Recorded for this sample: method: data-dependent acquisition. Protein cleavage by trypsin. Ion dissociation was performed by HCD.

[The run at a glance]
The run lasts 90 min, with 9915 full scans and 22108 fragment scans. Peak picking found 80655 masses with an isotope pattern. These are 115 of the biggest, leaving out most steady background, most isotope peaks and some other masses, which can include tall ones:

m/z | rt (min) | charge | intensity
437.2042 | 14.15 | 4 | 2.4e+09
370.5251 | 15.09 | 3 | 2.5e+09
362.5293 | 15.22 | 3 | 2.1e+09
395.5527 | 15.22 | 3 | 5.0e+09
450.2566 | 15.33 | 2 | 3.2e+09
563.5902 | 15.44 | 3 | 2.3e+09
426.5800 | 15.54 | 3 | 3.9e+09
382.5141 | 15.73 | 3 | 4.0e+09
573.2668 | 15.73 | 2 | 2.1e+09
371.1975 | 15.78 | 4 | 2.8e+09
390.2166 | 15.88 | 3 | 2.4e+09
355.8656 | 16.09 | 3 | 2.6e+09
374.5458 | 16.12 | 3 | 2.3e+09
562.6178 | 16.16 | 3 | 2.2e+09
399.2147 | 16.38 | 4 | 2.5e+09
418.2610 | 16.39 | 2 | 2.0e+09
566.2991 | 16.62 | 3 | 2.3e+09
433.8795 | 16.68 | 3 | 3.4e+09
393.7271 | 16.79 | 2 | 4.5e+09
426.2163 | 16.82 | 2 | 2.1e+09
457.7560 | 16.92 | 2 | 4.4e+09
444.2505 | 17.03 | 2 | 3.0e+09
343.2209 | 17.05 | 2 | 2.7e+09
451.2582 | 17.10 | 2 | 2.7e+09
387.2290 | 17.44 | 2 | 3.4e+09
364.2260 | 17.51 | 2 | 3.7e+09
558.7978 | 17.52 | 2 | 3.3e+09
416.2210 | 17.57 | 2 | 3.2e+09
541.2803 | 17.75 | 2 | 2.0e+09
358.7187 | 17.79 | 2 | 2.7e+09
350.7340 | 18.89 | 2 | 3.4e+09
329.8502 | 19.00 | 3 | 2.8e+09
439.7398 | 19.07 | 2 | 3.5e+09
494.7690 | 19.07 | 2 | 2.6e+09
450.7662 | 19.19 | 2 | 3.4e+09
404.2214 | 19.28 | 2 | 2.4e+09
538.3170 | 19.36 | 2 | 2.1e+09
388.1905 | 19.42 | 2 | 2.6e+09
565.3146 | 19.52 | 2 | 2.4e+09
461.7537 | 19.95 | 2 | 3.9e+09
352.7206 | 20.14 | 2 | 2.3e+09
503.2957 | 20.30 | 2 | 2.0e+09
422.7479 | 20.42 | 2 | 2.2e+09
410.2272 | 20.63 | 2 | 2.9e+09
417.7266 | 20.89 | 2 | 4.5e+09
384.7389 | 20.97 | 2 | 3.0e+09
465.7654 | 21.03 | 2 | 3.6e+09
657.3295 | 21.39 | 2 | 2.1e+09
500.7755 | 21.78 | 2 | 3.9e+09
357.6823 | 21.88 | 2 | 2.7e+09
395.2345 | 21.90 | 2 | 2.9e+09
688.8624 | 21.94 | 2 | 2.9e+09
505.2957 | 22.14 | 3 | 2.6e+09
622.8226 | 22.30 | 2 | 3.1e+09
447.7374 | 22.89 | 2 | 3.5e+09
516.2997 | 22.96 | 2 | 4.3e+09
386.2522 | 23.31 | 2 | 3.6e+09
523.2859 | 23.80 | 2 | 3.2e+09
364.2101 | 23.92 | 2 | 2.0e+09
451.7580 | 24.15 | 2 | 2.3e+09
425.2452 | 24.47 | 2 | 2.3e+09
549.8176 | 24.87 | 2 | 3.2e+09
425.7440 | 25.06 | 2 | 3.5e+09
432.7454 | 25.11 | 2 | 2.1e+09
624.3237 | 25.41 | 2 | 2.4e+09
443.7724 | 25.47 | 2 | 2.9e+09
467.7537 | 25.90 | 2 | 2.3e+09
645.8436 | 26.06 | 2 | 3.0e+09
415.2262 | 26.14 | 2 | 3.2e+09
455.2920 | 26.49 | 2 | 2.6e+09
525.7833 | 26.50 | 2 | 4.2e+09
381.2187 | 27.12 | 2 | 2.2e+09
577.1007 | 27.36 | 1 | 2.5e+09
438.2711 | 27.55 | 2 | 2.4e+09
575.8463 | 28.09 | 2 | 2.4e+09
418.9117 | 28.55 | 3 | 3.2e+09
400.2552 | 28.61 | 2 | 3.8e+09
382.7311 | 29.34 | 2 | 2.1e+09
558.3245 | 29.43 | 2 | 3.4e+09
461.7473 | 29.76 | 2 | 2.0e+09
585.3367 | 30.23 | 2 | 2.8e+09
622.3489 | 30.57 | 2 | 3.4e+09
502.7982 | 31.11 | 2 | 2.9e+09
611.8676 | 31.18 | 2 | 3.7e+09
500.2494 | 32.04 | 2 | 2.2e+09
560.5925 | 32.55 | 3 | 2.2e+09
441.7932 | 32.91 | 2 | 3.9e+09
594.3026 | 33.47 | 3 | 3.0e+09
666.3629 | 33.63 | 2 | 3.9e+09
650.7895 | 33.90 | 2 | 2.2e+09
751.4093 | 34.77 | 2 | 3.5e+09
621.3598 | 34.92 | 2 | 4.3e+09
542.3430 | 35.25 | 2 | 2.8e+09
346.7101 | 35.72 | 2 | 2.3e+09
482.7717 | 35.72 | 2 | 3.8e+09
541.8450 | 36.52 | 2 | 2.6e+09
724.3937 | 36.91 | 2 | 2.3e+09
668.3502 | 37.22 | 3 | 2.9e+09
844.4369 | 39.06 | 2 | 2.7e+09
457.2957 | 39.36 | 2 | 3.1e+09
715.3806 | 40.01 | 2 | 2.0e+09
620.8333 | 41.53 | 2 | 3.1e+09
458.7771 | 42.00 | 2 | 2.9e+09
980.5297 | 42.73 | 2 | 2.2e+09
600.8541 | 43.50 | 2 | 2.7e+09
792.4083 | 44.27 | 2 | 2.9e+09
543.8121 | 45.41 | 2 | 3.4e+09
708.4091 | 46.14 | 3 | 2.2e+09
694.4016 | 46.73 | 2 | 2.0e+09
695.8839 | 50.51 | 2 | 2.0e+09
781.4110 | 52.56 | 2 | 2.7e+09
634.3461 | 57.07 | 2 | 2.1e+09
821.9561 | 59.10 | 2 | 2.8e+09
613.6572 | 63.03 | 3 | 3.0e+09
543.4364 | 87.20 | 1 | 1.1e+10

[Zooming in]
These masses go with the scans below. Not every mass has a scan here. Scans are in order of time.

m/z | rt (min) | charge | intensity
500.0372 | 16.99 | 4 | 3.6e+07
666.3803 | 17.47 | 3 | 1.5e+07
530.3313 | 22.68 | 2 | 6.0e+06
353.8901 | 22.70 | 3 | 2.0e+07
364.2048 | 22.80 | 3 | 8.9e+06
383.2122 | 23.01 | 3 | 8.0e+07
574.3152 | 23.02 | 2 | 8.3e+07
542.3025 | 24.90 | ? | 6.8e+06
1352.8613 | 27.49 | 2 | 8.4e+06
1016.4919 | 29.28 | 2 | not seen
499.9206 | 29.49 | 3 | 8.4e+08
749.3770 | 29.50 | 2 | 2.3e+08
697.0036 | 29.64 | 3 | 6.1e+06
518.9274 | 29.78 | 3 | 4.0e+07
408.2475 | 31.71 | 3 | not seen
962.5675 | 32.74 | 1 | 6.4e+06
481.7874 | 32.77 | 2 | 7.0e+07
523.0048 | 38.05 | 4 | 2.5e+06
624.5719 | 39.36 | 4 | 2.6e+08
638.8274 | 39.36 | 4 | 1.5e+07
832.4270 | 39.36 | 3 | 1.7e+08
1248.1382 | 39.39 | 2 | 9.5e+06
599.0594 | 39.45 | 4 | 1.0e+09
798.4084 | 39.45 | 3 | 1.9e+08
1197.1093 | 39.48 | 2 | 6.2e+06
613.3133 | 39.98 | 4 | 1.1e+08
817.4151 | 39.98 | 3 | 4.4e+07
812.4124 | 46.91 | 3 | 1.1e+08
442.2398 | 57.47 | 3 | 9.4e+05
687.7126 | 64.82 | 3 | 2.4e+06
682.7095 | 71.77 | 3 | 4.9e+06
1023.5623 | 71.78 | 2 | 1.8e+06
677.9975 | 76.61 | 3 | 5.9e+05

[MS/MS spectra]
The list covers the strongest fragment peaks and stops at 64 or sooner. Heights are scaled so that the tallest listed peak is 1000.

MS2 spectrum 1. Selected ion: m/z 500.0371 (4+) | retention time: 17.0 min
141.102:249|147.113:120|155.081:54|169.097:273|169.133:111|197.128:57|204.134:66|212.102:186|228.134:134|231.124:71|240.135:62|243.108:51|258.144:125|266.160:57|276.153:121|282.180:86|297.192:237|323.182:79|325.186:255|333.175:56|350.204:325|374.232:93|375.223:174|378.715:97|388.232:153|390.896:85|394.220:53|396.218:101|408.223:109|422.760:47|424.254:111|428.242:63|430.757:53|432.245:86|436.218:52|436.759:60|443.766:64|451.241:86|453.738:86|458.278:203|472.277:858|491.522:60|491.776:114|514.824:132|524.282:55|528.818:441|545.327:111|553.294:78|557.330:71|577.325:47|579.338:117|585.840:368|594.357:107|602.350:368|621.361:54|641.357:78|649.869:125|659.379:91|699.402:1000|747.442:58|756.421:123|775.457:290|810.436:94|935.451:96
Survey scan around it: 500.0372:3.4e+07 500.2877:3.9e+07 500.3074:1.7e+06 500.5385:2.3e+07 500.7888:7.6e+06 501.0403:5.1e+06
Ranking:
1. (cam)-KHQKPVPALNQPGGIVEK (confidence 30%)
2. KH(cam)QKPVPALNQPGGIVEK (confidence 20%)
3. K(cam)HQKPVPALNQPGGIVEK (confidence 15%)
4. KHQK(cam)PVPALNQPGGIVEK (confidence 5%)
5. other (confidence 30%)
Identified fragments, taking the likeliest candidate: y1 = 147.113 | y2 = 276.153 | y3 = 375.223 | y5 = 545.327 | y6 = 602.350 | y7 = 699.402 | y7²⁺ = 350.204 | b2 = 323.182 | b3 = 451.241 | b4 = 579.338 | b6 = 775.457 | b6²⁺ = 388.232 | b7²⁺ = 436.759 | b8²⁺ = 472.277 | b9²⁺ = 528.818 | b10²⁺ = 585.840 | b10³⁺ = 390.896 | b11²⁺ = 649.869 | y2-H2O = 258.144 | y8-NH3 = 810.436 | b7-NH3²⁺ = 428.242 | b10-NH3²⁺ = 577.325 | b11-NH3²⁺ = 641.357 | PA-CO internal = 141.102 | PG internal = 155.081 | PA internal = 169.097 | PV-CO internal = 169.133 | PV internal = 197.128 | PGG internal = 212.102 | LN internal = 228.134 | NQ internal = 243.108 | PAL internal = 282.180 | PGGI internal = 325.186 | HQK internal = 394.220 | PGGIV internal = 424.254 | PALNQ internal = 524.282 | PGGIVE internal = 553.294

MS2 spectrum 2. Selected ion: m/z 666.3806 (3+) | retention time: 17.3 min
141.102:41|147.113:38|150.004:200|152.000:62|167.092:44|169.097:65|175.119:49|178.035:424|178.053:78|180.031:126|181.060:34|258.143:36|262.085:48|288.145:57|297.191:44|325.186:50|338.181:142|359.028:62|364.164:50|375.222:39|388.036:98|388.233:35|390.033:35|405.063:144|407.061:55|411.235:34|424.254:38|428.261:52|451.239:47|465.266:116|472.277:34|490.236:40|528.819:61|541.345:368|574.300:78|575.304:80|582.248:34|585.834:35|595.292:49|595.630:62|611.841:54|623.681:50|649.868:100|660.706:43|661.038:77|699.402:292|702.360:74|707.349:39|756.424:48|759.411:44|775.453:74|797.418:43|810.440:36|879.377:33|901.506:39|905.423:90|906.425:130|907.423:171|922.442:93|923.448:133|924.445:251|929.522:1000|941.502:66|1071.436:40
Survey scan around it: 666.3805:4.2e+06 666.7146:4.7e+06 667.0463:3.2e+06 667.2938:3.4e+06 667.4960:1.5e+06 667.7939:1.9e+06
Ranking:
1. K(cam)HQKPVPALNQPGGIVEK (confidence 20%)
2. KH(cam)QKPVPALNQPGGIVEK (confidence 15%)
3. other (confidence 65%)
Identified fragments, taking the likeliest candidate: y1 = 147.113 | y3 = 375.222 | y7 = 699.402 | y9 = 941.502 | y12²⁺ = 611.841 | b3 = 451.239 | b6 = 775.453 | b6²⁺ = 388.233 | b8²⁺ = 472.277 | b9²⁺ = 528.819 | b10²⁺ = 585.834 | b11²⁺ = 649.868 | y2-H2O = 258.143 | y8-NH3 = 810.440 | p-NH3³⁺ = 660.706 | p-NH3³⁺+i = 661.038

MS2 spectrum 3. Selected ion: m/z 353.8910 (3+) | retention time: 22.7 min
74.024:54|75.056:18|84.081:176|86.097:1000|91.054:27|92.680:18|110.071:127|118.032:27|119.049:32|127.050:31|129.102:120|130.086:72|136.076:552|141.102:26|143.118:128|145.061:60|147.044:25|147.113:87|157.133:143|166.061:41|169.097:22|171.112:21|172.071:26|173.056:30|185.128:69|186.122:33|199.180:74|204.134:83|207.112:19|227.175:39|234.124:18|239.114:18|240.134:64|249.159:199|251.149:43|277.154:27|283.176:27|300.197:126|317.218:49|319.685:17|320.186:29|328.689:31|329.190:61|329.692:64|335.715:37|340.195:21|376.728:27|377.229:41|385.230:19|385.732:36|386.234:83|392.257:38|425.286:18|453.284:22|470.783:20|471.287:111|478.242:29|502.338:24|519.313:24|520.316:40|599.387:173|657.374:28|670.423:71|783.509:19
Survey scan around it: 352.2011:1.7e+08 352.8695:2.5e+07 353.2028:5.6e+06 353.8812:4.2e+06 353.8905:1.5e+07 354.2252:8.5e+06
Ranking:
1. YILAPK(cam)GLK (confidence 55%)
2. YILAPK(cam)GIK (confidence 15%)
3. other (confidence 30%)
Identified fragments, taking the likeliest candidate: y1 = 147.113 | y3 = 317.218 | y4 = 502.338 | y5 = 599.387 | y5²⁺ = 300.197 | y6 = 670.423 | y6²⁺ = 335.715 | y7 = 783.509 | y7²⁺ = 392.257 | b2 = 277.154 | y1-H2O = 129.102 | y1-NH3 = 130.086 | a2 = 249.159 | AP-CO internal = 141.102 | GL-CO internal = 143.118 | LA-CO internal = 157.133 | AP internal = 169.097 | GL internal = 171.112 | LA internal = 185.128 | IL-CO internal = 199.180 | IL internal = 227.175 | PK(cam) internal = 283.176 | PK(cam)G internal = 340.195 | PK(cam)GL internal = 453.284 | imm K-NH3 = 84.081 | imm L/I = 86.097 | imm Y = 136.076

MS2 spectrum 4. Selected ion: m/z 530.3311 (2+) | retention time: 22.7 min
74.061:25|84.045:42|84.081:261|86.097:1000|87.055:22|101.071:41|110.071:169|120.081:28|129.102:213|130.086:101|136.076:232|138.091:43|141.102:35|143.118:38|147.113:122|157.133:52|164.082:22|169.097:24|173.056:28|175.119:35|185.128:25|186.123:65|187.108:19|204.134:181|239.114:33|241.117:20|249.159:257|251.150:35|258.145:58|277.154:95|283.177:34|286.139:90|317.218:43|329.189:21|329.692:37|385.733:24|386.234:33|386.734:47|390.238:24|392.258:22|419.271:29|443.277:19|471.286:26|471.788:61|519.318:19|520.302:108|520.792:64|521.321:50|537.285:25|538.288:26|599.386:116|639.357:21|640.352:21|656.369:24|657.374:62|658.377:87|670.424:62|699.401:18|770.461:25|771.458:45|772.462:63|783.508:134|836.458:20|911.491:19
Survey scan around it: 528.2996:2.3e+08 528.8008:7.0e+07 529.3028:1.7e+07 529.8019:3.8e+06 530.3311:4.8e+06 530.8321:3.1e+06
Ranking:
1. YILAPK(cam)GLK (confidence 50%)
2. YILAPK(cam)GIK (confidence 15%)
3. other (confidence 35%)
Identified fragments, taking the likeliest candidate: y1 = 147.113 | y3 = 317.218 | y5 = 599.386 | y6 = 670.424 | y7 = 783.508 | y7²⁺ = 392.258 | b2 = 277.154 | b3 = 390.238 | y1-H2O = 129.102 | y1-NH3 = 130.086 | a2 = 249.159 | p-H2O²⁺ = 521.321 | AP-CO internal = 141.102 | LA-CO internal = 157.133 | AP internal = 169.097 | LA internal = 185.128 | PK(cam) internal = 283.177 | imm K-NH3 = 84.081 | imm L/I = 86.097 | imm Y = 136.076

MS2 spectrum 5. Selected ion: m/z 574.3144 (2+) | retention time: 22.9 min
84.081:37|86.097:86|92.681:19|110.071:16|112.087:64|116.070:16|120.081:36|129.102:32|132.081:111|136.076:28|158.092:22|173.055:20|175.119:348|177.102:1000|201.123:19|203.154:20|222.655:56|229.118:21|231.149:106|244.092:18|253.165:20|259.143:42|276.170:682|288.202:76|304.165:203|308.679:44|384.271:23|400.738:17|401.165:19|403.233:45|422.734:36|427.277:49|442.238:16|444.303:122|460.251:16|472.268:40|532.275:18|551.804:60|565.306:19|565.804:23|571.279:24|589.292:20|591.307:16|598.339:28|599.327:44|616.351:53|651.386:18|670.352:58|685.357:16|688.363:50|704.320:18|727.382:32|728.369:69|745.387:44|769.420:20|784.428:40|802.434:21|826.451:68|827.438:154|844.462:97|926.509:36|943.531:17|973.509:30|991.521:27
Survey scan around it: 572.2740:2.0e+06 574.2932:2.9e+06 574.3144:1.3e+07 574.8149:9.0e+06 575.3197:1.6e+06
Ranking:
1. (cam)-FVVEGDLRR (confidence 85%)
2. other (confidence 15%)
Identified fragments: y1 = 175.119 | y3 = 444.303 | y5 = 616.351 | y5²⁺ = 308.679 | y6 = 745.387 | y7 = 844.462 | y7²⁺ = 422.734 | y8 = 943.531 | y8²⁺ = 472.268 | b2 = 304.165 | b3 = 403.233 | b4 = 532.275 | b5 = 589.292 | b6 = 704.320 | b8 = 973.509 | y1-NH3 = 158.092 | y3-NH3 = 427.277 | y5-H2O = 598.339 | y5-NH3 = 599.327 | y6-H2O = 727.382 | y6-NH3 = 728.369 | y7-H2O = 826.451 | y7-NH3 = 827.438 | y8-NH3 = 926.509 | a1 = 177.102 | a2 = 276.170 | p-H2O²⁺ = 565.306 | p-NH3²⁺ = 565.804 | GD internal = 173.055 | VE-CO internal = 201.123 | VE internal = 229.118 | VEGD internal = 401.165 | GDLR internal = 442.238 | imm L/I = 86.097 | imm R-NH3 = 112.087 | imm F = 120.081

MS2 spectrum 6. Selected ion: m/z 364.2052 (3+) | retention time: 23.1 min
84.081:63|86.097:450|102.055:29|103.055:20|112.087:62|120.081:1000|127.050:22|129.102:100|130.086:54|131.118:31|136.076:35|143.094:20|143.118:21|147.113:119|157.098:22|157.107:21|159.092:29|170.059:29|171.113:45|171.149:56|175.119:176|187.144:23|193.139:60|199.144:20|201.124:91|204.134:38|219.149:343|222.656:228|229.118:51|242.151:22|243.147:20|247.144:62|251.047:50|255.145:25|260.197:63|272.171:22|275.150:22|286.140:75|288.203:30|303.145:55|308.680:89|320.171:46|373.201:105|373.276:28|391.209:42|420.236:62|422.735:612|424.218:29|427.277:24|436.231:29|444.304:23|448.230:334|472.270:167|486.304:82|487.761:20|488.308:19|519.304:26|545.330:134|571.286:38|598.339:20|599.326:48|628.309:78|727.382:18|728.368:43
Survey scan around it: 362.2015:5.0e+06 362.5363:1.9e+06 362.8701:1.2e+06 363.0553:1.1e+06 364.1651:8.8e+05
Compared with scan 5, the neutral mass is about 57.02 Da lighter. Recurring here: scan 5's y1, y3, y5²⁺, y7²⁺ and y8²⁺. Moved by the same mass: that scan's b2 to 247.144.
Ranking:
1. FVVEGDLRR (confidence 99%)
Identified fragments: y1 = 175.119 | y3 = 444.304 | y3²⁺ = 222.656 | y5²⁺ = 308.680 | y6²⁺ = 373.201 | y7²⁺ = 422.735 | y8²⁺ = 472.270 | b2 = 247.144 | y1-H2O = 157.107 | y3-NH3 = 427.277 | y5-H2O = 598.339 | y5-NH3 = 599.326 | y6-H2O = 727.382 | y6-NH3 = 728.368 | a2 = 219.149 | VV-CO internal = 171.149 | VV internal = 199.144 | VE-CO internal = 201.124 | VE internal = 229.118 | VEG internal = 286.140 | imm L/I = 86.097 | imm E = 102.055 | imm R-NH3 = 112.087 | imm F = 120.081
Probably mixed in: RYAGVGDIIK/3 at m/z 364.54, with y1 = 147.113 | y2 = 260.197 | b2 = 320.171 | b3 = 391.209 | b4 = 448.230 | y4 = 488.308 | y5 = 545.330

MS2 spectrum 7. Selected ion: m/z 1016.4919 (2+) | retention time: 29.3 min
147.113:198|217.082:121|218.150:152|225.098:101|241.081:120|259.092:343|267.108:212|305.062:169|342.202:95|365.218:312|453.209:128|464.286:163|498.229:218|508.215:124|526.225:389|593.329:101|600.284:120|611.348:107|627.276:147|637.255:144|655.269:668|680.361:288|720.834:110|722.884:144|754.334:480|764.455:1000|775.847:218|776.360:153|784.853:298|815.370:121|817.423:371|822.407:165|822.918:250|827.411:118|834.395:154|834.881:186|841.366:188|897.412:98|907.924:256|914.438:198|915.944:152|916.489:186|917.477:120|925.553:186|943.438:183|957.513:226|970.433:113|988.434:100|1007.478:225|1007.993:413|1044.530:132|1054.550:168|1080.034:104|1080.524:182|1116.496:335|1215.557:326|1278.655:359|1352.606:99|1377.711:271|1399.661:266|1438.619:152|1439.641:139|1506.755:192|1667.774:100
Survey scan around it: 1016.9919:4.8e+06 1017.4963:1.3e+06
Ranking:
1. TTGEHEVSFQVHSEVFAK (confidence 99%)
Identified fragments: y1 = 147.113 | y2 = 218.150 | y3 = 365.218 | y4 = 464.286 | y5 = 593.329 | y6 = 680.361 | y7 = 817.423 | y8 = 916.489 | y11 = 1278.655 | y12 = 1377.711 | y13 = 1506.755 | y14²⁺ = 822.407 | b5 = 526.225 | b6 = 655.269 | b7 = 754.334 | b8 = 841.366 | b9 = 988.434 | b10 = 1116.496 | b11 = 1215.557 | b12 = 1352.606 | b13 = 1439.641 | b14²⁺ = 784.853 | b15 = 1667.774 | b15²⁺ = 834.395 | b16²⁺ = 907.924 | b17²⁺ = 943.438 | b5-H2O = 508.215 | b6-H2O = 637.255 | b9-H2O = 970.433 | b14-H2O²⁺ = 775.847 | a5 = 498.229 | a6 = 627.276 | p-H2O²⁺ = 1007.478 | SE internal = 217.082 | HS internal = 225.098 | EH internal = 267.108 | HEVS internal = 453.209

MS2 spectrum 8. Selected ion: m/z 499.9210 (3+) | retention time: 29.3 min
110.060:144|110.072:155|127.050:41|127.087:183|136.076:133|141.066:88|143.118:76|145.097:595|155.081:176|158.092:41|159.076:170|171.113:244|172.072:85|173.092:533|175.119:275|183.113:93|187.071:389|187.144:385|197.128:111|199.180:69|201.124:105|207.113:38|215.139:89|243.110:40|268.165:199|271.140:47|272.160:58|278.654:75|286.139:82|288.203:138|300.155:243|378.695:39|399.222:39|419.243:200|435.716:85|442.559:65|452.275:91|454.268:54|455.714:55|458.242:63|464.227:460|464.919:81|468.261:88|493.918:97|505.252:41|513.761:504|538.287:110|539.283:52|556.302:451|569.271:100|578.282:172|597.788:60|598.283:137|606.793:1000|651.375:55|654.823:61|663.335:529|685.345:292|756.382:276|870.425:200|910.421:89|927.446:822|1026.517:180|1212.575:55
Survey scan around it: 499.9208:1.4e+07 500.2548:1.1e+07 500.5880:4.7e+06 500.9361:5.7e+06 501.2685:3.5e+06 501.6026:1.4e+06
Ranking:
1. ATLGEVGNAEHMLR (confidence 99%)
Identified fragments: y1 = 175.119 | y2 = 288.203 | y3 = 419.243 | y4 = 556.302 | y4²⁺ = 278.654 | y5 = 685.345 | y6 = 756.382 | y6²⁺ = 378.695 | y7 = 870.425 | y7²⁺ = 435.716 | y8 = 927.446 | y8²⁺ = 464.227 | y9 = 1026.517 | y9²⁺ = 513.761 | y10²⁺ = 578.282 | y11 = 1212.575 | y11²⁺ = 606.793 | y12²⁺ = 663.335 | y12³⁺ = 442.559 | b2 = 173.092 | y1-NH3 = 158.092 | y8-NH3 = 910.421 | y8-NH3²⁺ = 455.714 | y9-NH3²⁺ = 505.252 | y10-H2O²⁺ = 569.271 | y11-H2O²⁺ = 597.788 | y11-NH3²⁺ = 598.283 | y12-NH3²⁺ = 654.823 | b2-H2O = 155.081 | b3-H2O = 268.165 | a2 = 145.097 | p-H2O³⁺ = 493.918 | LG-CO internal = 143.118 | GE-CO internal = 159.076 | LG internal = 171.113 | GN internal = 172.072 | GE internal = 187.071 | TL-CO internal = 187.144 | TL-H2O internal = 197.128 | TL internal = 215.139 | GNA internal = 243.110 | VGN internal = 271.140 | TLG internal = 272.160 | GEV internal = 286.139 | LGE internal = 300.155 | LGEV internal = 399.222 | imm H = 110.072

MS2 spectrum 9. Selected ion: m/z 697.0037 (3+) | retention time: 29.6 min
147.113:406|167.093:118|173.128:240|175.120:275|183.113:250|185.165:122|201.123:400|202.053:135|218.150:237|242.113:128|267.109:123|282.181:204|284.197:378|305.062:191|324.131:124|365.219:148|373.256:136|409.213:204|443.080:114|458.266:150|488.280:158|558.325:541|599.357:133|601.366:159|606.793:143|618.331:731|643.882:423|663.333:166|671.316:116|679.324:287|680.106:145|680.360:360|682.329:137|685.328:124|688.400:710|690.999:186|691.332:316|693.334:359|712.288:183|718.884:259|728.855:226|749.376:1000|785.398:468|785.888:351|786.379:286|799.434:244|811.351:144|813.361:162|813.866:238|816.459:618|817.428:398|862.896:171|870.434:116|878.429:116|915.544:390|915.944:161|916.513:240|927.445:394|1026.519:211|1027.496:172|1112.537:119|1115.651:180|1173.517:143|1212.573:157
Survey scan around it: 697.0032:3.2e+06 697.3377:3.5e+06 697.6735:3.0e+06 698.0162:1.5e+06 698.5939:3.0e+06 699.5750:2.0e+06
Ranking:
1. (cam)-TTGEHEVSFQVHSEVFAK (confidence 40%)
2. TTGEH(cam)EVSFQVHSEVFAK (confidence 20%)
3. TTGE(cam)HEVSFQVHSEVFAK (confidence 5%)
4. TTGEHE(cam)VSFQVHSEVFAK (confidence 5%)
5. other (confidence 30%)
Identified fragments, taking the likeliest candidate: y1 = 147.113 | y2 = 218.150 | y3 = 365.219 | y3²⁺ = 183.113 | y6 = 680.360 | y7²⁺ = 409.213 | b6 = 712.288 | b7 = 811.351 | b10 = 1173.517 | b14²⁺ = 813.361 | b15²⁺ = 862.896 | y2-NH3 = 201.123 | y6-NH3 = 663.333 | b2-H2O = 242.113 | p-H2O³⁺ = 690.999 | p-NH3³⁺ = 691.332 | GEH internal = 324.131 | b14²⁺+i = 813.866

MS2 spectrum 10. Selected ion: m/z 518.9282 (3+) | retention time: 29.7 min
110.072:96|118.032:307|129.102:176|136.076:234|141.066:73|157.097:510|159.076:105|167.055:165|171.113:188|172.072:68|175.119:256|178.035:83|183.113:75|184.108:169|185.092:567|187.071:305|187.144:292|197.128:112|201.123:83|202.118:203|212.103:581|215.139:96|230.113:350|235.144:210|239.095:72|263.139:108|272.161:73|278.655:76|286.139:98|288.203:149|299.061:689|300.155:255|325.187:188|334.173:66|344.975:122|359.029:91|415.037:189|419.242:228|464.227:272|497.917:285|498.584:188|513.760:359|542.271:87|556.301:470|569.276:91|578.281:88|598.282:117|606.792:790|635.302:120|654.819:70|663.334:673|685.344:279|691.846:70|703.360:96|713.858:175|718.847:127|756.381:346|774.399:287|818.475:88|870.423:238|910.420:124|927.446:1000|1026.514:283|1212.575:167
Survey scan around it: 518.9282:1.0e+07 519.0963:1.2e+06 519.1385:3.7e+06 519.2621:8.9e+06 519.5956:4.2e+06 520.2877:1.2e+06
Relative to scan 8, this peptide measures about 57.02 Da heavier. Recurring here: scan 8's y8, y8²⁺, y9, y9²⁺, y10²⁺, y11, y11²⁺ and y12²⁺. Moved by the same mass: that scan's b2 to 230.113.
Ranking:
1. (cam)-ATLGEVGNAEHMLR (confidence 80%)
2. other (confidence 20%)
Identified fragments: y1 = 175.119 | y2 = 288.203 | y3 = 419.242 | y4 = 556.301 | y4²⁺ = 278.655 | y6 = 756.381 | y8 = 927.446 | y8²⁺ = 464.227 | y9 = 1026.514 | y9²⁺ = 513.760 | y10²⁺ = 578.281 | y11 = 1212.575 | y11²⁺ = 606.792 | y12²⁺ = 663.334 | y13²⁺ = 713.858 | b2 = 230.113 | b7 = 685.344 | b9 = 870.423 | y5-H2O²⁺ = 334.173 | y8-NH3 = 910.420 | y10-H2O²⁺ = 569.276 | y11-NH3²⁺ = 598.282 | y12-NH3²⁺ = 654.819 | b2-H2O = 212.103 | b3-H2O = 325.187 | a2 = 202.118 | VG-CO internal = 129.102 | VG internal = 157.097 | GE-CO internal = 159.076 | LG internal = 171.113 | GN internal = 172.072 | GE internal = 187.071 | TL-CO internal = 187.144 | TL-H2O internal = 197.128 | TL internal = 215.139 | TLG internal = 272.161 | GEV internal = 286.139 | LGE internal = 300.155 | imm H = 110.072

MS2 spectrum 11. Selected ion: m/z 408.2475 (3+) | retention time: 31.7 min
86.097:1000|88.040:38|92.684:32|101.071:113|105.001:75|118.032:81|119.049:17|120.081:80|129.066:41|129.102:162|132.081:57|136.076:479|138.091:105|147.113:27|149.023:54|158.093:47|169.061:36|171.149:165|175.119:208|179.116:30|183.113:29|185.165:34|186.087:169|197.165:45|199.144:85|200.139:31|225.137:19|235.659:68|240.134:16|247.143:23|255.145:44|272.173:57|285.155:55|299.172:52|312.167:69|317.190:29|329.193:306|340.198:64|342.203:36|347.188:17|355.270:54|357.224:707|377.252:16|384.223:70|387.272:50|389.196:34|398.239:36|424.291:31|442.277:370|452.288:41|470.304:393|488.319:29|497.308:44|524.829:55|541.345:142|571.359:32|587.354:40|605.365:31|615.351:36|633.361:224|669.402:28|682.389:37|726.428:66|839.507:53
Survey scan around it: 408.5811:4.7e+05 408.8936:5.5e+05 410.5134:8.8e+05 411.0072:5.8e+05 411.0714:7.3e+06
Ranking:
1. VVGQLGQVLGPR (confidence 99%)
Identified fragments: y1 = 175.119 | y2 = 272.173 | y3 = 329.193 | y4 = 442.277 | y5 = 541.345 | y6 = 669.402 | y7 = 726.428 | y8 = 839.507 | y10³⁺ = 342.203 | b2 = 199.144 | b4 = 384.223 | b5 = 497.308 | b7 = 682.389 | y1-NH3 = 158.093 | y2-NH3 = 255.145 | y3-NH3 = 312.167 | a2 = 171.149 | GQ internal = 186.087 | VGQ internal = 285.155 | GQL internal = 299.172 | VGQL internal = 398.239 | imm L/I = 86.097 | imm Q = 101.071

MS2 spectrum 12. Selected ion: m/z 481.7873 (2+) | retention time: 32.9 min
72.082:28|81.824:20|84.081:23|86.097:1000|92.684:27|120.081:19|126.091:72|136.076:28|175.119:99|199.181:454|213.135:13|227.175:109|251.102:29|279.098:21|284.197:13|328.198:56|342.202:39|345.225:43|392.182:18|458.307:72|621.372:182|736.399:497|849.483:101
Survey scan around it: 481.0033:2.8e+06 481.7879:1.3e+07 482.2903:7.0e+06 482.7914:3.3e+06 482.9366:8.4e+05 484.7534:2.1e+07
Ranking:
1. LLDYLK(ac)R (confidence 90%)
Identified fragments: y1 = 175.119 | y2 = 345.225 | y3 = 458.307 | y4 = 621.372 | y5 = 736.399 | y6 = 849.483 | b2 = 227.175 | b3 = 342.202 | y2-NH3 = 328.198 | a2 = 199.181 | DY-CO internal = 251.102 | DY internal = 279.098 | LK(ac) internal = 284.197 | LDY internal = 392.182 | imm L/I = 86.097 | imm K(ac)-NH3 = 126.091 | imm Y = 136.076

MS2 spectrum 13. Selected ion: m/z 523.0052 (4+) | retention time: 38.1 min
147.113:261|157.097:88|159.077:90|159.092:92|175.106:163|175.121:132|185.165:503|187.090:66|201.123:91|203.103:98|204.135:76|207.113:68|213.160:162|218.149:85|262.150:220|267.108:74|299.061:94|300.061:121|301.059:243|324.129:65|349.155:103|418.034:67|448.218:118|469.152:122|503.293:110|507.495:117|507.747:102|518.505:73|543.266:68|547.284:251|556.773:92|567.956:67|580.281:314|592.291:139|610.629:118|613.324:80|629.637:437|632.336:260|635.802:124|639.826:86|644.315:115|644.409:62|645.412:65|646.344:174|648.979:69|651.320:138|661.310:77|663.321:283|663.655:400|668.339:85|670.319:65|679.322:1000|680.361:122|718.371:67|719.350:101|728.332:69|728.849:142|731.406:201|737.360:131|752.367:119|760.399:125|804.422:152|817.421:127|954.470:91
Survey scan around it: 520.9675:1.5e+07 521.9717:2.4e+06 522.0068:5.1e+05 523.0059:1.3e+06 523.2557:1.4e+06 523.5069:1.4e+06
Ranking:
1. (cam)-TTGEHEVSFQVHSEVFAK (confidence 15%)
2. TTGEH(cam)EVSFQVHSEVFAK (confidence 15%)
3. TTGEHE(cam)VSFQVHSEVFAK (confidence 5%)
4. TTGE(cam)HEVSFQVHSEVFAK (confidence 5%)
5. other (confidence 60%)
Identified fragments, taking the likeliest candidate: y1 = 147.113 | y2 = 218.149 | y6 = 680.361 | y7 = 817.421 | y11²⁺ = 639.826 | y16³⁺ = 610.629 | y17³⁺ = 644.315 | b1 = 159.077 | y2-NH3 = 201.123 | p-H2O⁴⁺ = 518.505

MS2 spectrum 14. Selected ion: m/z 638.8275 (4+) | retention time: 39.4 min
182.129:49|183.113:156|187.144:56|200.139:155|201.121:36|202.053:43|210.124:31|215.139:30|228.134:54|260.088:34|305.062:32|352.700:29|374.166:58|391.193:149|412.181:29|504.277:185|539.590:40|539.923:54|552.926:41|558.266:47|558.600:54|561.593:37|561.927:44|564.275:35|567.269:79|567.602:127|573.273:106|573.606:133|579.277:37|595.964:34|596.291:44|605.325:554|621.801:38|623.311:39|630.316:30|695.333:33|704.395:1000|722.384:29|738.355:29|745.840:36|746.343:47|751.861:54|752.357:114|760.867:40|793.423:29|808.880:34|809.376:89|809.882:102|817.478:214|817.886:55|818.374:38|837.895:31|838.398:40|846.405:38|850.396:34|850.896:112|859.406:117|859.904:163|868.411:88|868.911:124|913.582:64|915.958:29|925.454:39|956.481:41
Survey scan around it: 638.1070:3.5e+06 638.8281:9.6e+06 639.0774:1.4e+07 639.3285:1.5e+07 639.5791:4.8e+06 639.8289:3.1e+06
Ranking:
1. QVSDGVAH(cam)IHASFNNTIVTITDR (confidence 20%)
2. QVSDGVAHIH(cam)ASFNNTIVTITDR (confidence 20%)
3. other (confidence 60%)
Identified fragments, taking the likeliest candidate: y3 = 391.193 | y4 = 504.277 | y5 = 605.325 | y6 = 704.395 | y6²⁺ = 352.700 | y7 = 817.478 | b2 = 228.134 | b12²⁺ = 630.316 | b14²⁺ = 760.867 | b15²⁺ = 817.886 | b16²⁺ = 868.411 | b16³⁺ = 579.277 | y3-NH3 = 374.166 | b2-H2O = 210.124 | b4-H2O = 412.181 | b12-NH3²⁺ = 621.801 | b13-NH3²⁺ = 695.333 | b14-H2O²⁺ = 751.861 | b14-NH3²⁺ = 752.357 | b15-H2O²⁺ = 808.880 | b15-NH3²⁺ = 809.376 | b16-H2O²⁺ = 859.406 | b16-NH3²⁺ = 859.904 | a2 = 200.139 | VT-H2O internal = 183.113 | TI-CO internal = 187.144 | VT internal = 201.121 | TI internal = 215.139 | SDG internal = 260.088 | b15-NH3²⁺+i = 809.882 | b16²⁺+i = 868.911

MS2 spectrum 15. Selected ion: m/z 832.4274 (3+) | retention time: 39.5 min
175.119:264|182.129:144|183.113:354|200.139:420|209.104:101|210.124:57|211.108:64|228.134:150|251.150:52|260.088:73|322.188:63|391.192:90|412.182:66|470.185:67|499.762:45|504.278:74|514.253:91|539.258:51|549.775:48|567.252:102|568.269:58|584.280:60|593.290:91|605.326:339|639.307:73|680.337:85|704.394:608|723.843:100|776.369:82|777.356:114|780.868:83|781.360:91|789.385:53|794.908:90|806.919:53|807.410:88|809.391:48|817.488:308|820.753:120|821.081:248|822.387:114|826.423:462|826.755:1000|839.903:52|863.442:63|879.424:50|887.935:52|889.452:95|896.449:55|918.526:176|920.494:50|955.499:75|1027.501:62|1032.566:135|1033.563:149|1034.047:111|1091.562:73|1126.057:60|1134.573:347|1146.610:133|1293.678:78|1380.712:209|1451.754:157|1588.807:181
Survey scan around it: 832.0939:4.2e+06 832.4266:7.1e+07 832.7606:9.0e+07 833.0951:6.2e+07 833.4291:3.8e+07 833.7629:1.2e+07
Ranking:
1. QVSDGVAHIHASFNNTIVTITDR (confidence 99%)
Identified fragments: y1 = 175.119 | y3 = 391.192 | y4 = 504.278 | y5 = 605.326 | y6 = 704.394 | y8 = 918.526 | y9 = 1032.566 | y10 = 1146.610 | y11 = 1293.678 | y12 = 1380.712 | y13 = 1451.754 | y14 = 1588.807 | y14²⁺ = 794.908 | y17²⁺ = 955.499 | y21²⁺ = 1134.573 | b2 = 228.134 | b15²⁺ = 789.385 | b16²⁺ = 839.903 | b17²⁺ = 896.449 | y21-NH3²⁺ = 1126.057 | b2-H2O = 210.124 | b2-NH3 = 211.108 | b4-H2O = 412.182 | b5-NH3 = 470.185 | b6-H2O = 568.269 | b7-H2O = 639.307 | b8-H2O = 776.369 | b8-NH3 = 777.356 | b9-H2O = 889.452 | b10-NH3 = 1027.501 | b10-NH3²⁺ = 514.253 | b11-NH3²⁺ = 549.775 | b12-NH3²⁺ = 593.290 | b14-NH3²⁺ = 723.843 | b15-NH3²⁺ = 780.868 | b17-NH3²⁺ = 887.935 | a2 = 200.139 | p-H2O³⁺ = 826.423 | p-NH3³⁺ = 826.755 | AH internal = 209.104 | HI internal = 251.150 | SDG internal = 260.088 | AHI internal = 322.188 | y9+i = 1033.563

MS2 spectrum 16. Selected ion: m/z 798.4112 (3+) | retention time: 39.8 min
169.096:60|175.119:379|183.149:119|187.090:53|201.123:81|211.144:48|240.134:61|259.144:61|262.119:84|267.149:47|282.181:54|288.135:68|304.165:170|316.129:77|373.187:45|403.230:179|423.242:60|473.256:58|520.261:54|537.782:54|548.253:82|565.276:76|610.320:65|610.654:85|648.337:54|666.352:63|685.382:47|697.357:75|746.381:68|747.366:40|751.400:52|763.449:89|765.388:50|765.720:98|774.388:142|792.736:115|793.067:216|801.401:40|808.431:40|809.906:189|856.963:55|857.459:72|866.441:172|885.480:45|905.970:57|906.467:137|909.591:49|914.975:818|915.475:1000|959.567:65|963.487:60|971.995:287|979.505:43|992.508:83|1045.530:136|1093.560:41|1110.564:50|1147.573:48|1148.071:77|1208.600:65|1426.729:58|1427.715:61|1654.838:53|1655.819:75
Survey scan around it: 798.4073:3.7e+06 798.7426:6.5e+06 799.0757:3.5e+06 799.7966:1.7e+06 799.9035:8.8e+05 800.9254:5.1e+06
Ranking:
1. VGFFNPIASEKEEGTRLDLDR (confidence 99%)
Identified fragments: y1 = 175.119 | y3 = 403.230 | y8²⁺ = 473.256 | y9²⁺ = 537.782 | y11²⁺ = 666.352 | y13²⁺ = 774.388 | y14²⁺ = 809.906 | y15²⁺ = 866.441 | y16²⁺ = 914.975 | y17²⁺ = 971.995 | y18²⁺ = 1045.530 | y18³⁺ = 697.357 | y19³⁺ = 746.381 | y20²⁺ = 1147.573 | b3 = 304.165 | b5 = 565.276 | y13-H2O²⁺ = 765.388 | y16-H2O²⁺ = 905.970 | y16-NH3²⁺ = 906.467 | y17-NH3²⁺ = 963.487 | b5-NH3 = 548.253 | b9-H2O = 915.475 | p-NH3³⁺ = 792.736 | PI-CO internal = 183.149 | PI internal = 211.144 | FN internal = 262.119 | PIA internal = 282.181 | p-NH3³⁺+i = 793.067 | y20²⁺+i = 1148.071

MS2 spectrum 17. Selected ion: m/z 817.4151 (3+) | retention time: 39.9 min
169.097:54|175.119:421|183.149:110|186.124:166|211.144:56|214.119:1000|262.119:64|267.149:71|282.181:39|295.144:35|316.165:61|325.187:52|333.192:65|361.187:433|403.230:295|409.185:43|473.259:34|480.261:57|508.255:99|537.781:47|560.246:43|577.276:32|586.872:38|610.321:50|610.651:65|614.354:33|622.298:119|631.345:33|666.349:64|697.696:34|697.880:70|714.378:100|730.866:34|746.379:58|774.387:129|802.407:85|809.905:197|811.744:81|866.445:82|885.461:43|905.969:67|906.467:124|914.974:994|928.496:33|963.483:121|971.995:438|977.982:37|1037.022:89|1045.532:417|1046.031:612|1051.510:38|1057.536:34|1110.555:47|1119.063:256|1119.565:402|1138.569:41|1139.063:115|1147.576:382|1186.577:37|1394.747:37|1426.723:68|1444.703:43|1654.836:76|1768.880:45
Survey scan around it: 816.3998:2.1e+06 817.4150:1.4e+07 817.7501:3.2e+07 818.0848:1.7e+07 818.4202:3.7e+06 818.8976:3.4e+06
Compared with scan 16, this peptide measures about 57.01 Da heavier. The peaks in common include scan 16's y13²⁺, y14²⁺, y15²⁺, y16²⁺, y17²⁺, y18²⁺, y19³⁺ and y20²⁺. Moved by the same mass: that scan's b3 to 361.187, b5 to 622.298.
Ranking:
1. (cam)-VGFFNPIASEKEEGTRLDLDR (confidence 85%)
2. other (confidence 15%)
Identified fragments: y1 = 175.119 | y3 = 403.230 | y5 = 631.345 | y8²⁺ = 473.259 | y9²⁺ = 537.781 | y11²⁺ = 666.349 | y12²⁺ = 730.866 | y13²⁺ = 774.387 | y14²⁺ = 809.905 | y15²⁺ = 866.445 | y16²⁺ = 914.974 | y17²⁺ = 971.995 | y18²⁺ = 1045.532 | y19²⁺ = 1119.063 | y19³⁺ = 746.379 | y20²⁺ = 1147.576 | b2 = 214.119 | b3 = 361.187 | b4 = 508.255 | b5 = 622.298 | b20²⁺ = 1138.569 | y9-NH3 = 1057.536 | y10-NH3 = 1186.577 | y16-H2O²⁺ = 905.969 | y16-NH3²⁺ = 906.467 | y17-NH3²⁺ = 963.483 | y18-NH3²⁺ = 1037.022 | y19-NH3²⁺ = 1110.555 | y20-NH3²⁺ = 1139.063 | b8-H2O = 885.461 | a2 = 186.124 | a3 = 333.192 | a4 = 480.261 | p-NH3³⁺ = 811.744 | PI-CO internal = 183.149 | PI internal = 211.144 | FN internal = 262.119 | FF-CO internal = 267.149 | PIA internal = 282.181 | FF internal = 295.144 | NPI internal = 325.187 | FFN internal = 409.185 | y18²⁺+i = 1046.031 | y19²⁺+i = 1119.565

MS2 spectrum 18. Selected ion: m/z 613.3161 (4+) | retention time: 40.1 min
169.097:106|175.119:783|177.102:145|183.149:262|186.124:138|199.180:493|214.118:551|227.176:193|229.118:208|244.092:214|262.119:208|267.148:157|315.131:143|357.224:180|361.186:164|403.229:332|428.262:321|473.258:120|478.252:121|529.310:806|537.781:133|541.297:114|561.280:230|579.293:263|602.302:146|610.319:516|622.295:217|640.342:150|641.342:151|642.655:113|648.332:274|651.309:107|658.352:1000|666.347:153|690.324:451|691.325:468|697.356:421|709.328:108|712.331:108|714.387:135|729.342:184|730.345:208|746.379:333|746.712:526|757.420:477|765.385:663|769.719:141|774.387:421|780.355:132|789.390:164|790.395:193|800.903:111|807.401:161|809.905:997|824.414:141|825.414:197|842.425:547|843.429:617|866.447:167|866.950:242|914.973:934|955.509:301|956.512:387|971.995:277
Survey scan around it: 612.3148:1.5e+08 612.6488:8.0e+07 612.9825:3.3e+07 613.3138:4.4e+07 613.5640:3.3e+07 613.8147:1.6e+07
The same neutral mass as scan 17, at another charge and at about the same time. Shared peaks include that scan's y9²⁺, y11²⁺, y13²⁺, y14²⁺, y15²⁺, y16²⁺, y17²⁺ and y19³⁺.
Ranking:
1. (cam)-VGFFNPIASEKEEGTRLDLDR (confidence 65%)
2. other (confidence 35%)
Identified fragments: y1 = 175.119 | y3 = 403.229 | y8²⁺ = 473.258 | y9²⁺ = 537.781 | y10²⁺ = 602.302 | y11²⁺ = 666.347 | y13²⁺ = 774.387 | y14²⁺ = 809.905 | y15²⁺ = 866.447 | y16²⁺ = 914.973 | y16³⁺ = 610.319 | y17²⁺ = 971.995 | y17³⁺ = 648.332 | y18³⁺ = 697.356 | y19³⁺ = 746.379 | y20³⁺ = 765.385 | b2 = 214.118 | b3 = 361.186 | b5 = 622.295 | y14-H2O²⁺ = 800.903 | a2 = 186.124 | LD internal = 229.118 | FN internal = 262.119 | GTRL internal = 428.262 | y19³⁺+i = 746.712 | y15²⁺+i = 866.950

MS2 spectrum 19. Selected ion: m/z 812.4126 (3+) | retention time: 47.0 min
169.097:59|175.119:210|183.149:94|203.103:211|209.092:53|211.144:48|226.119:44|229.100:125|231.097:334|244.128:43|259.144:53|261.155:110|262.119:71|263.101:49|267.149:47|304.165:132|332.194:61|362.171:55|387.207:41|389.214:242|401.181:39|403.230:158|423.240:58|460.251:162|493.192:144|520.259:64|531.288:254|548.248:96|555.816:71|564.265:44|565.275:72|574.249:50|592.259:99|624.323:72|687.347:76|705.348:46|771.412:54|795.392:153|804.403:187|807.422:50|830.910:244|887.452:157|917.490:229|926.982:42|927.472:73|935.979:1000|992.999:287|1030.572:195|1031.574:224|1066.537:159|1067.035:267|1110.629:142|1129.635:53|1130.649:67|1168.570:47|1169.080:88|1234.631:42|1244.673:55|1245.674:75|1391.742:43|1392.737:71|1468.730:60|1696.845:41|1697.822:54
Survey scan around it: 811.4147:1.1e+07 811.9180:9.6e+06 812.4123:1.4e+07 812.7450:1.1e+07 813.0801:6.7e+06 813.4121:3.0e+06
Against scan 16, this peptide measures about 42.00 Da heavier. Shared peaks include that scan's b3, b5, y1 and y3. Shifted by that mass, divided by the ion's charge: scan 16's y13²⁺ to 795.392, y14²⁺ to 830.910, y15²⁺ to 887.452, y16²⁺ to 935.979, y17²⁺ to 992.999.
Ranking:
1. VGFFNPIASEK(ac)EEGTRLDLDR (confidence 70%)
2. other (confidence 30%)
Identified fragments: y1 = 175.119 | y3 = 403.230 | y13²⁺ = 795.392 | y14²⁺ = 830.910 | y15²⁺ = 887.452 | y16²⁺ = 935.979 | y17²⁺ = 992.999 | y18²⁺ = 1066.537 | y20²⁺ = 1168.570 | b3 = 304.165 | b5 = 565.275 | y16-H2O²⁺ = 926.982 | y16-NH3²⁺ = 927.472 | b5-NH3 = 548.248 | y18²⁺+i = 1067.035 | y20²⁺+i = 1169.080

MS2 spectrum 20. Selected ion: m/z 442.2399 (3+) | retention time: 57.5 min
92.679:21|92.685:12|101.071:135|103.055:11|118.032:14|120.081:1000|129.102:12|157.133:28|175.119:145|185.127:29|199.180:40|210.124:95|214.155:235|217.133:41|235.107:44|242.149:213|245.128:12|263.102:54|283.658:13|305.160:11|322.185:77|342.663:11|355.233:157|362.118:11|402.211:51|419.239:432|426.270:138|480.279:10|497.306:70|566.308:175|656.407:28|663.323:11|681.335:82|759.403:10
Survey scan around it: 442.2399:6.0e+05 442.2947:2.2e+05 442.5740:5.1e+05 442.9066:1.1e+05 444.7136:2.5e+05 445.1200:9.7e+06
Ranking:
1. (cam)-ALLAAFDFPFR (confidence 75%)
2. other (confidence 25%)
Identified fragments: y1 = 175.119 | y2 = 322.185 | y3 = 419.239 | y3²⁺ = 210.124 | y4 = 566.308 | y4²⁺ = 283.658 | y5 = 681.335 | b2 = 242.149 | b3 = 355.233 | b4 = 426.270 | b5 = 497.306 | b7 = 759.403 | y2-NH3 = 305.160 | y3-NH3 = 402.211 | y5-H2O = 663.323 | a1 = 101.071 | a2 = 214.155 | LA-CO internal = 157.133 | LA internal = 185.127 | FP-CO internal = 217.133 | FD-CO internal = 235.107 | FP internal = 245.128 | FD internal = 263.102 | imm F = 120.081

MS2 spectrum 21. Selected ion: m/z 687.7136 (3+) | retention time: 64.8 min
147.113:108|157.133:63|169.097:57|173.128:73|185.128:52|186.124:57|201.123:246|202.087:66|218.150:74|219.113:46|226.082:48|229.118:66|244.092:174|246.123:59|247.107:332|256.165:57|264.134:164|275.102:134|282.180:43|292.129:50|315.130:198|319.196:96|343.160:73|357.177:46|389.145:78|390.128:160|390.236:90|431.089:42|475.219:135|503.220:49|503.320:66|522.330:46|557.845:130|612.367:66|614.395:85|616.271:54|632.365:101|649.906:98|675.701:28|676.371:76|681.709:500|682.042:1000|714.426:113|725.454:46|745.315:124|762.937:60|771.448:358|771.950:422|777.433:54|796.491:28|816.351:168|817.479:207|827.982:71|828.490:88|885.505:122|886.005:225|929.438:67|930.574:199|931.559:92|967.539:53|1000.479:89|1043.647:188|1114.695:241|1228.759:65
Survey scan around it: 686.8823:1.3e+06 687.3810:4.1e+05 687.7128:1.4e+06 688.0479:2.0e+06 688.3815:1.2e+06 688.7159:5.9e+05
Ranking:
1. QYDINEAIALLK(cam)ELATAK (confidence 85%)
2. other (confidence 15%)
Identified fragments: y1 = 147.113 | y2 = 218.150 | y3 = 319.196 | y4 = 390.236 | y5 = 503.320 | y6 = 632.365 | y7 = 817.479 | y8 = 930.574 | y9 = 1043.647 | y9²⁺ = 522.330 | y10 = 1114.695 | y10²⁺ = 557.845 | y11²⁺ = 614.395 | y12²⁺ = 649.906 | y13²⁺ = 714.426 | y14²⁺ = 771.448 | y15²⁺ = 827.982 | y16²⁺ = 885.505 | b2 = 292.129 | y2-NH3 = 201.123 | y14-NH3²⁺ = 762.937 | b2-NH3 = 275.102 | b3-H2O = 389.145 | b3-NH3 = 390.128 | b4-NH3 = 503.220 | b5-H2O = 616.271 | b6-H2O = 745.315 | b7-H2O = 816.351 | b8-H2O = 929.438 | b9-H2O = 1000.479 | a2 = 264.134 | p-H2O³⁺ = 681.709 | p-NH3³⁺ = 682.042 | AI-CO internal = 157.133 | AI internal = 185.128 | NE-H2O internal = 226.082 | DI internal = 229.118 | NE internal = 244.092 | AIA internal = 256.165 | NEA internal = 315.130 | DIN internal = 343.160 | INE internal = 357.177 | y14²⁺+i = 771.950 | y15²⁺+i = 828.490 | y16²⁺+i = 886.005

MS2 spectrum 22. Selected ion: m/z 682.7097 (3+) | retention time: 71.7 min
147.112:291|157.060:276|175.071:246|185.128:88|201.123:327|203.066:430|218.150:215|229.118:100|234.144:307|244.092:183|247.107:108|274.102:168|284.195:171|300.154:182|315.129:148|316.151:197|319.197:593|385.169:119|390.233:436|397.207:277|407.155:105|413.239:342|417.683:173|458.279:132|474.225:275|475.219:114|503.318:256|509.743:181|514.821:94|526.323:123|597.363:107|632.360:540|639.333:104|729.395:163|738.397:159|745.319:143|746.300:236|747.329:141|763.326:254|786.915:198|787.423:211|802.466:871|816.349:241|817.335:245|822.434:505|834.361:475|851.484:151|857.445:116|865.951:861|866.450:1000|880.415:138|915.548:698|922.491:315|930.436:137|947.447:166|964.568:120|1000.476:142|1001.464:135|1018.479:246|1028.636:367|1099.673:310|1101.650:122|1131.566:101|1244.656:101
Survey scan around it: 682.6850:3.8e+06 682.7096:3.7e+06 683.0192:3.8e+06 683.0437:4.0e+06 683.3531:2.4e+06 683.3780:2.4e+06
Against scan 21, the neutral mass is about 15.01 Da lighter. The peaks in common include that scan's y1, y2, y3, y4, y5 and y6. Shifted by that mass, divided by the ion's charge: scan 21's y7 to 802.466, y8 to 915.548, y9 to 1028.636, y9²⁺ to 514.821, y10 to 1099.673.
Ranking:
1. QYDINEAIALLK(ac)ELATAK (confidence 90%)
Identified fragments: y1 = 147.112 | y2 = 218.150 | y3 = 319.197 | y4 = 390.233 | y5 = 503.318 | y6 = 632.360 | y7 = 802.466 | y8 = 915.548 | y8²⁺ = 458.279 | y9 = 1028.636 | y9²⁺ = 514.821 | y10 = 1099.673 | b3 = 407.155 | b6 = 763.326 | b7 = 834.361 | b8 = 947.447 | b9 = 1018.479 | b10 = 1131.566 | b11 = 1244.656 | y2-NH3 = 201.123 | b6-H2O = 745.319 | b6-NH3 = 746.300 | b7-H2O = 816.349 | b7-NH3 = 817.335 | b9-H2O = 1000.476 | b9-NH3 = 1001.464 | AI internal = 185.128 | DI internal = 229.118 | NE internal = 244.092 | LK(ac) internal = 284.195 | K(ac)E internal = 300.154 | NEA internal = 315.129 | LK(ac)E internal = 413.239 | LLK(ac)E internal = 526.323

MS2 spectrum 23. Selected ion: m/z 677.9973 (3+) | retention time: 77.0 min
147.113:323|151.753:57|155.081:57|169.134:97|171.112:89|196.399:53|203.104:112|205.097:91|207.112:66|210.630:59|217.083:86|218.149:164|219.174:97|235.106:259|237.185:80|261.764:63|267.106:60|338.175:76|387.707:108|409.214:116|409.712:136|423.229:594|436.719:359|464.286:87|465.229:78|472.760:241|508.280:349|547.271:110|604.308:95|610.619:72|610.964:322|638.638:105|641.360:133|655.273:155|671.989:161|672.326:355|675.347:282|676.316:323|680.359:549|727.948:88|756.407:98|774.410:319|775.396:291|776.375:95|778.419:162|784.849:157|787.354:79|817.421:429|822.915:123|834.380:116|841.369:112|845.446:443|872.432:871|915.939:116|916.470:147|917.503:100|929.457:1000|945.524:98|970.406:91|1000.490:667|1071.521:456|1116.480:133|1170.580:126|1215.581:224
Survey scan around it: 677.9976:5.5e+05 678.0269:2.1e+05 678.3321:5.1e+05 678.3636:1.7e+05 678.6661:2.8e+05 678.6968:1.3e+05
Same neutral mass as scan 7, at another charge, but 48 min later. Shared peaks include scan 7's b11, b14²⁺, b15²⁺, y1, y2, y4, y6 and y7.
Ranking:
1. TTGEHEVSFQVHSEVFAK (confidence 99%)
Identified fragments: y1 = 147.113 | y2 = 218.149 | y4 = 464.286 | y6 = 680.359 | y7 = 817.421 | y7²⁺ = 409.214 | b2 = 203.104 | b6 = 655.273 | b8 = 841.369 | b10 = 1116.480 | b11 = 1215.581 | b14²⁺ = 784.849 | b15²⁺ = 834.380 | p-H2O³⁺ = 671.989 | p-NH3³⁺ = 672.326

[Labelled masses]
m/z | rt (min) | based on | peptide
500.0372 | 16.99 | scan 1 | (cam)-KHQKPVPALNQPGGIVEK (only a guess)
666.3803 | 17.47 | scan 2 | K(cam)HQKPVPALNQPGGIVEK (only a guess)
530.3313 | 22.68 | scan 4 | YILAPK(cam)GLK (only a guess)
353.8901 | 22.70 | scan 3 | YILAPK(cam)GLK (uncertain)
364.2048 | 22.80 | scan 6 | FVVEGDLRR
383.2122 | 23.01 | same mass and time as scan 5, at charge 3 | (cam)-FVVEGDLRR
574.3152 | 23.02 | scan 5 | (cam)-FVVEGDLRR
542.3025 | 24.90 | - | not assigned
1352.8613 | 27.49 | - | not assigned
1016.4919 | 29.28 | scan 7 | TTGEHEVSFQVHSEVFAK
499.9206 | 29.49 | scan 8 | ATLGEVGNAEHMLR
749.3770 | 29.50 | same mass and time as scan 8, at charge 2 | ATLGEVGNAEHMLR
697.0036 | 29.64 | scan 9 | (cam)-TTGEHEVSFQVHSEVFAK (only a guess)
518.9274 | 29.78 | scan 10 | (cam)-ATLGEVGNAEHMLR (uncertain)
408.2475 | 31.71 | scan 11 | VVGQLGQVLGPR
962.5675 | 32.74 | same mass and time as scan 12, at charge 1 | LLDYLK(ac)R
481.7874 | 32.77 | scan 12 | LLDYLK(ac)R
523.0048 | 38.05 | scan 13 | (cam)-TTGEHEVSFQVHSEVFAK (only a guess)
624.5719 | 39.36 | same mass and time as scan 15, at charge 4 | QVSDGVAHIHASFNNTIVTITDR
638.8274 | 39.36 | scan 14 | QVSDGVAH(cam)IHASFNNTIVTITDR (only a guess)
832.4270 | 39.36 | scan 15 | QVSDGVAHIHASFNNTIVTITDR
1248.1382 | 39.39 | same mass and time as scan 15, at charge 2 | QVSDGVAHIHASFNNTIVTITDR
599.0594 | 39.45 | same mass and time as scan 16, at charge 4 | VGFFNPIASEKEEGTRLDLDR
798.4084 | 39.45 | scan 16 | VGFFNPIASEKEEGTRLDLDR
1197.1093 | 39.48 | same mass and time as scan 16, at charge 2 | VGFFNPIASEKEEGTRLDLDR
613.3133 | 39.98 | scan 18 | (cam)-VGFFNPIASEKEEGTRLDLDR (uncertain)
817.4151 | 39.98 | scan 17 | (cam)-VGFFNPIASEKEEGTRLDLDR
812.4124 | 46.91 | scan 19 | VGFFNPIASEK(ac)EEGTRLDLDR (uncertain)
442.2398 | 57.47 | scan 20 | (cam)-ALLAAFDFPFR (uncertain)
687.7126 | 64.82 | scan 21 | QYDINEAIALLK(cam)ELATAK
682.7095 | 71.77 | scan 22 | QYDINEAIALLK(ac)ELATAK
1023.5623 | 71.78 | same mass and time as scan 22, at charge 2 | QYDINEAIALLK(ac)ELATAK
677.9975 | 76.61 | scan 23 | TTGEHEVSFQVHSEVFAK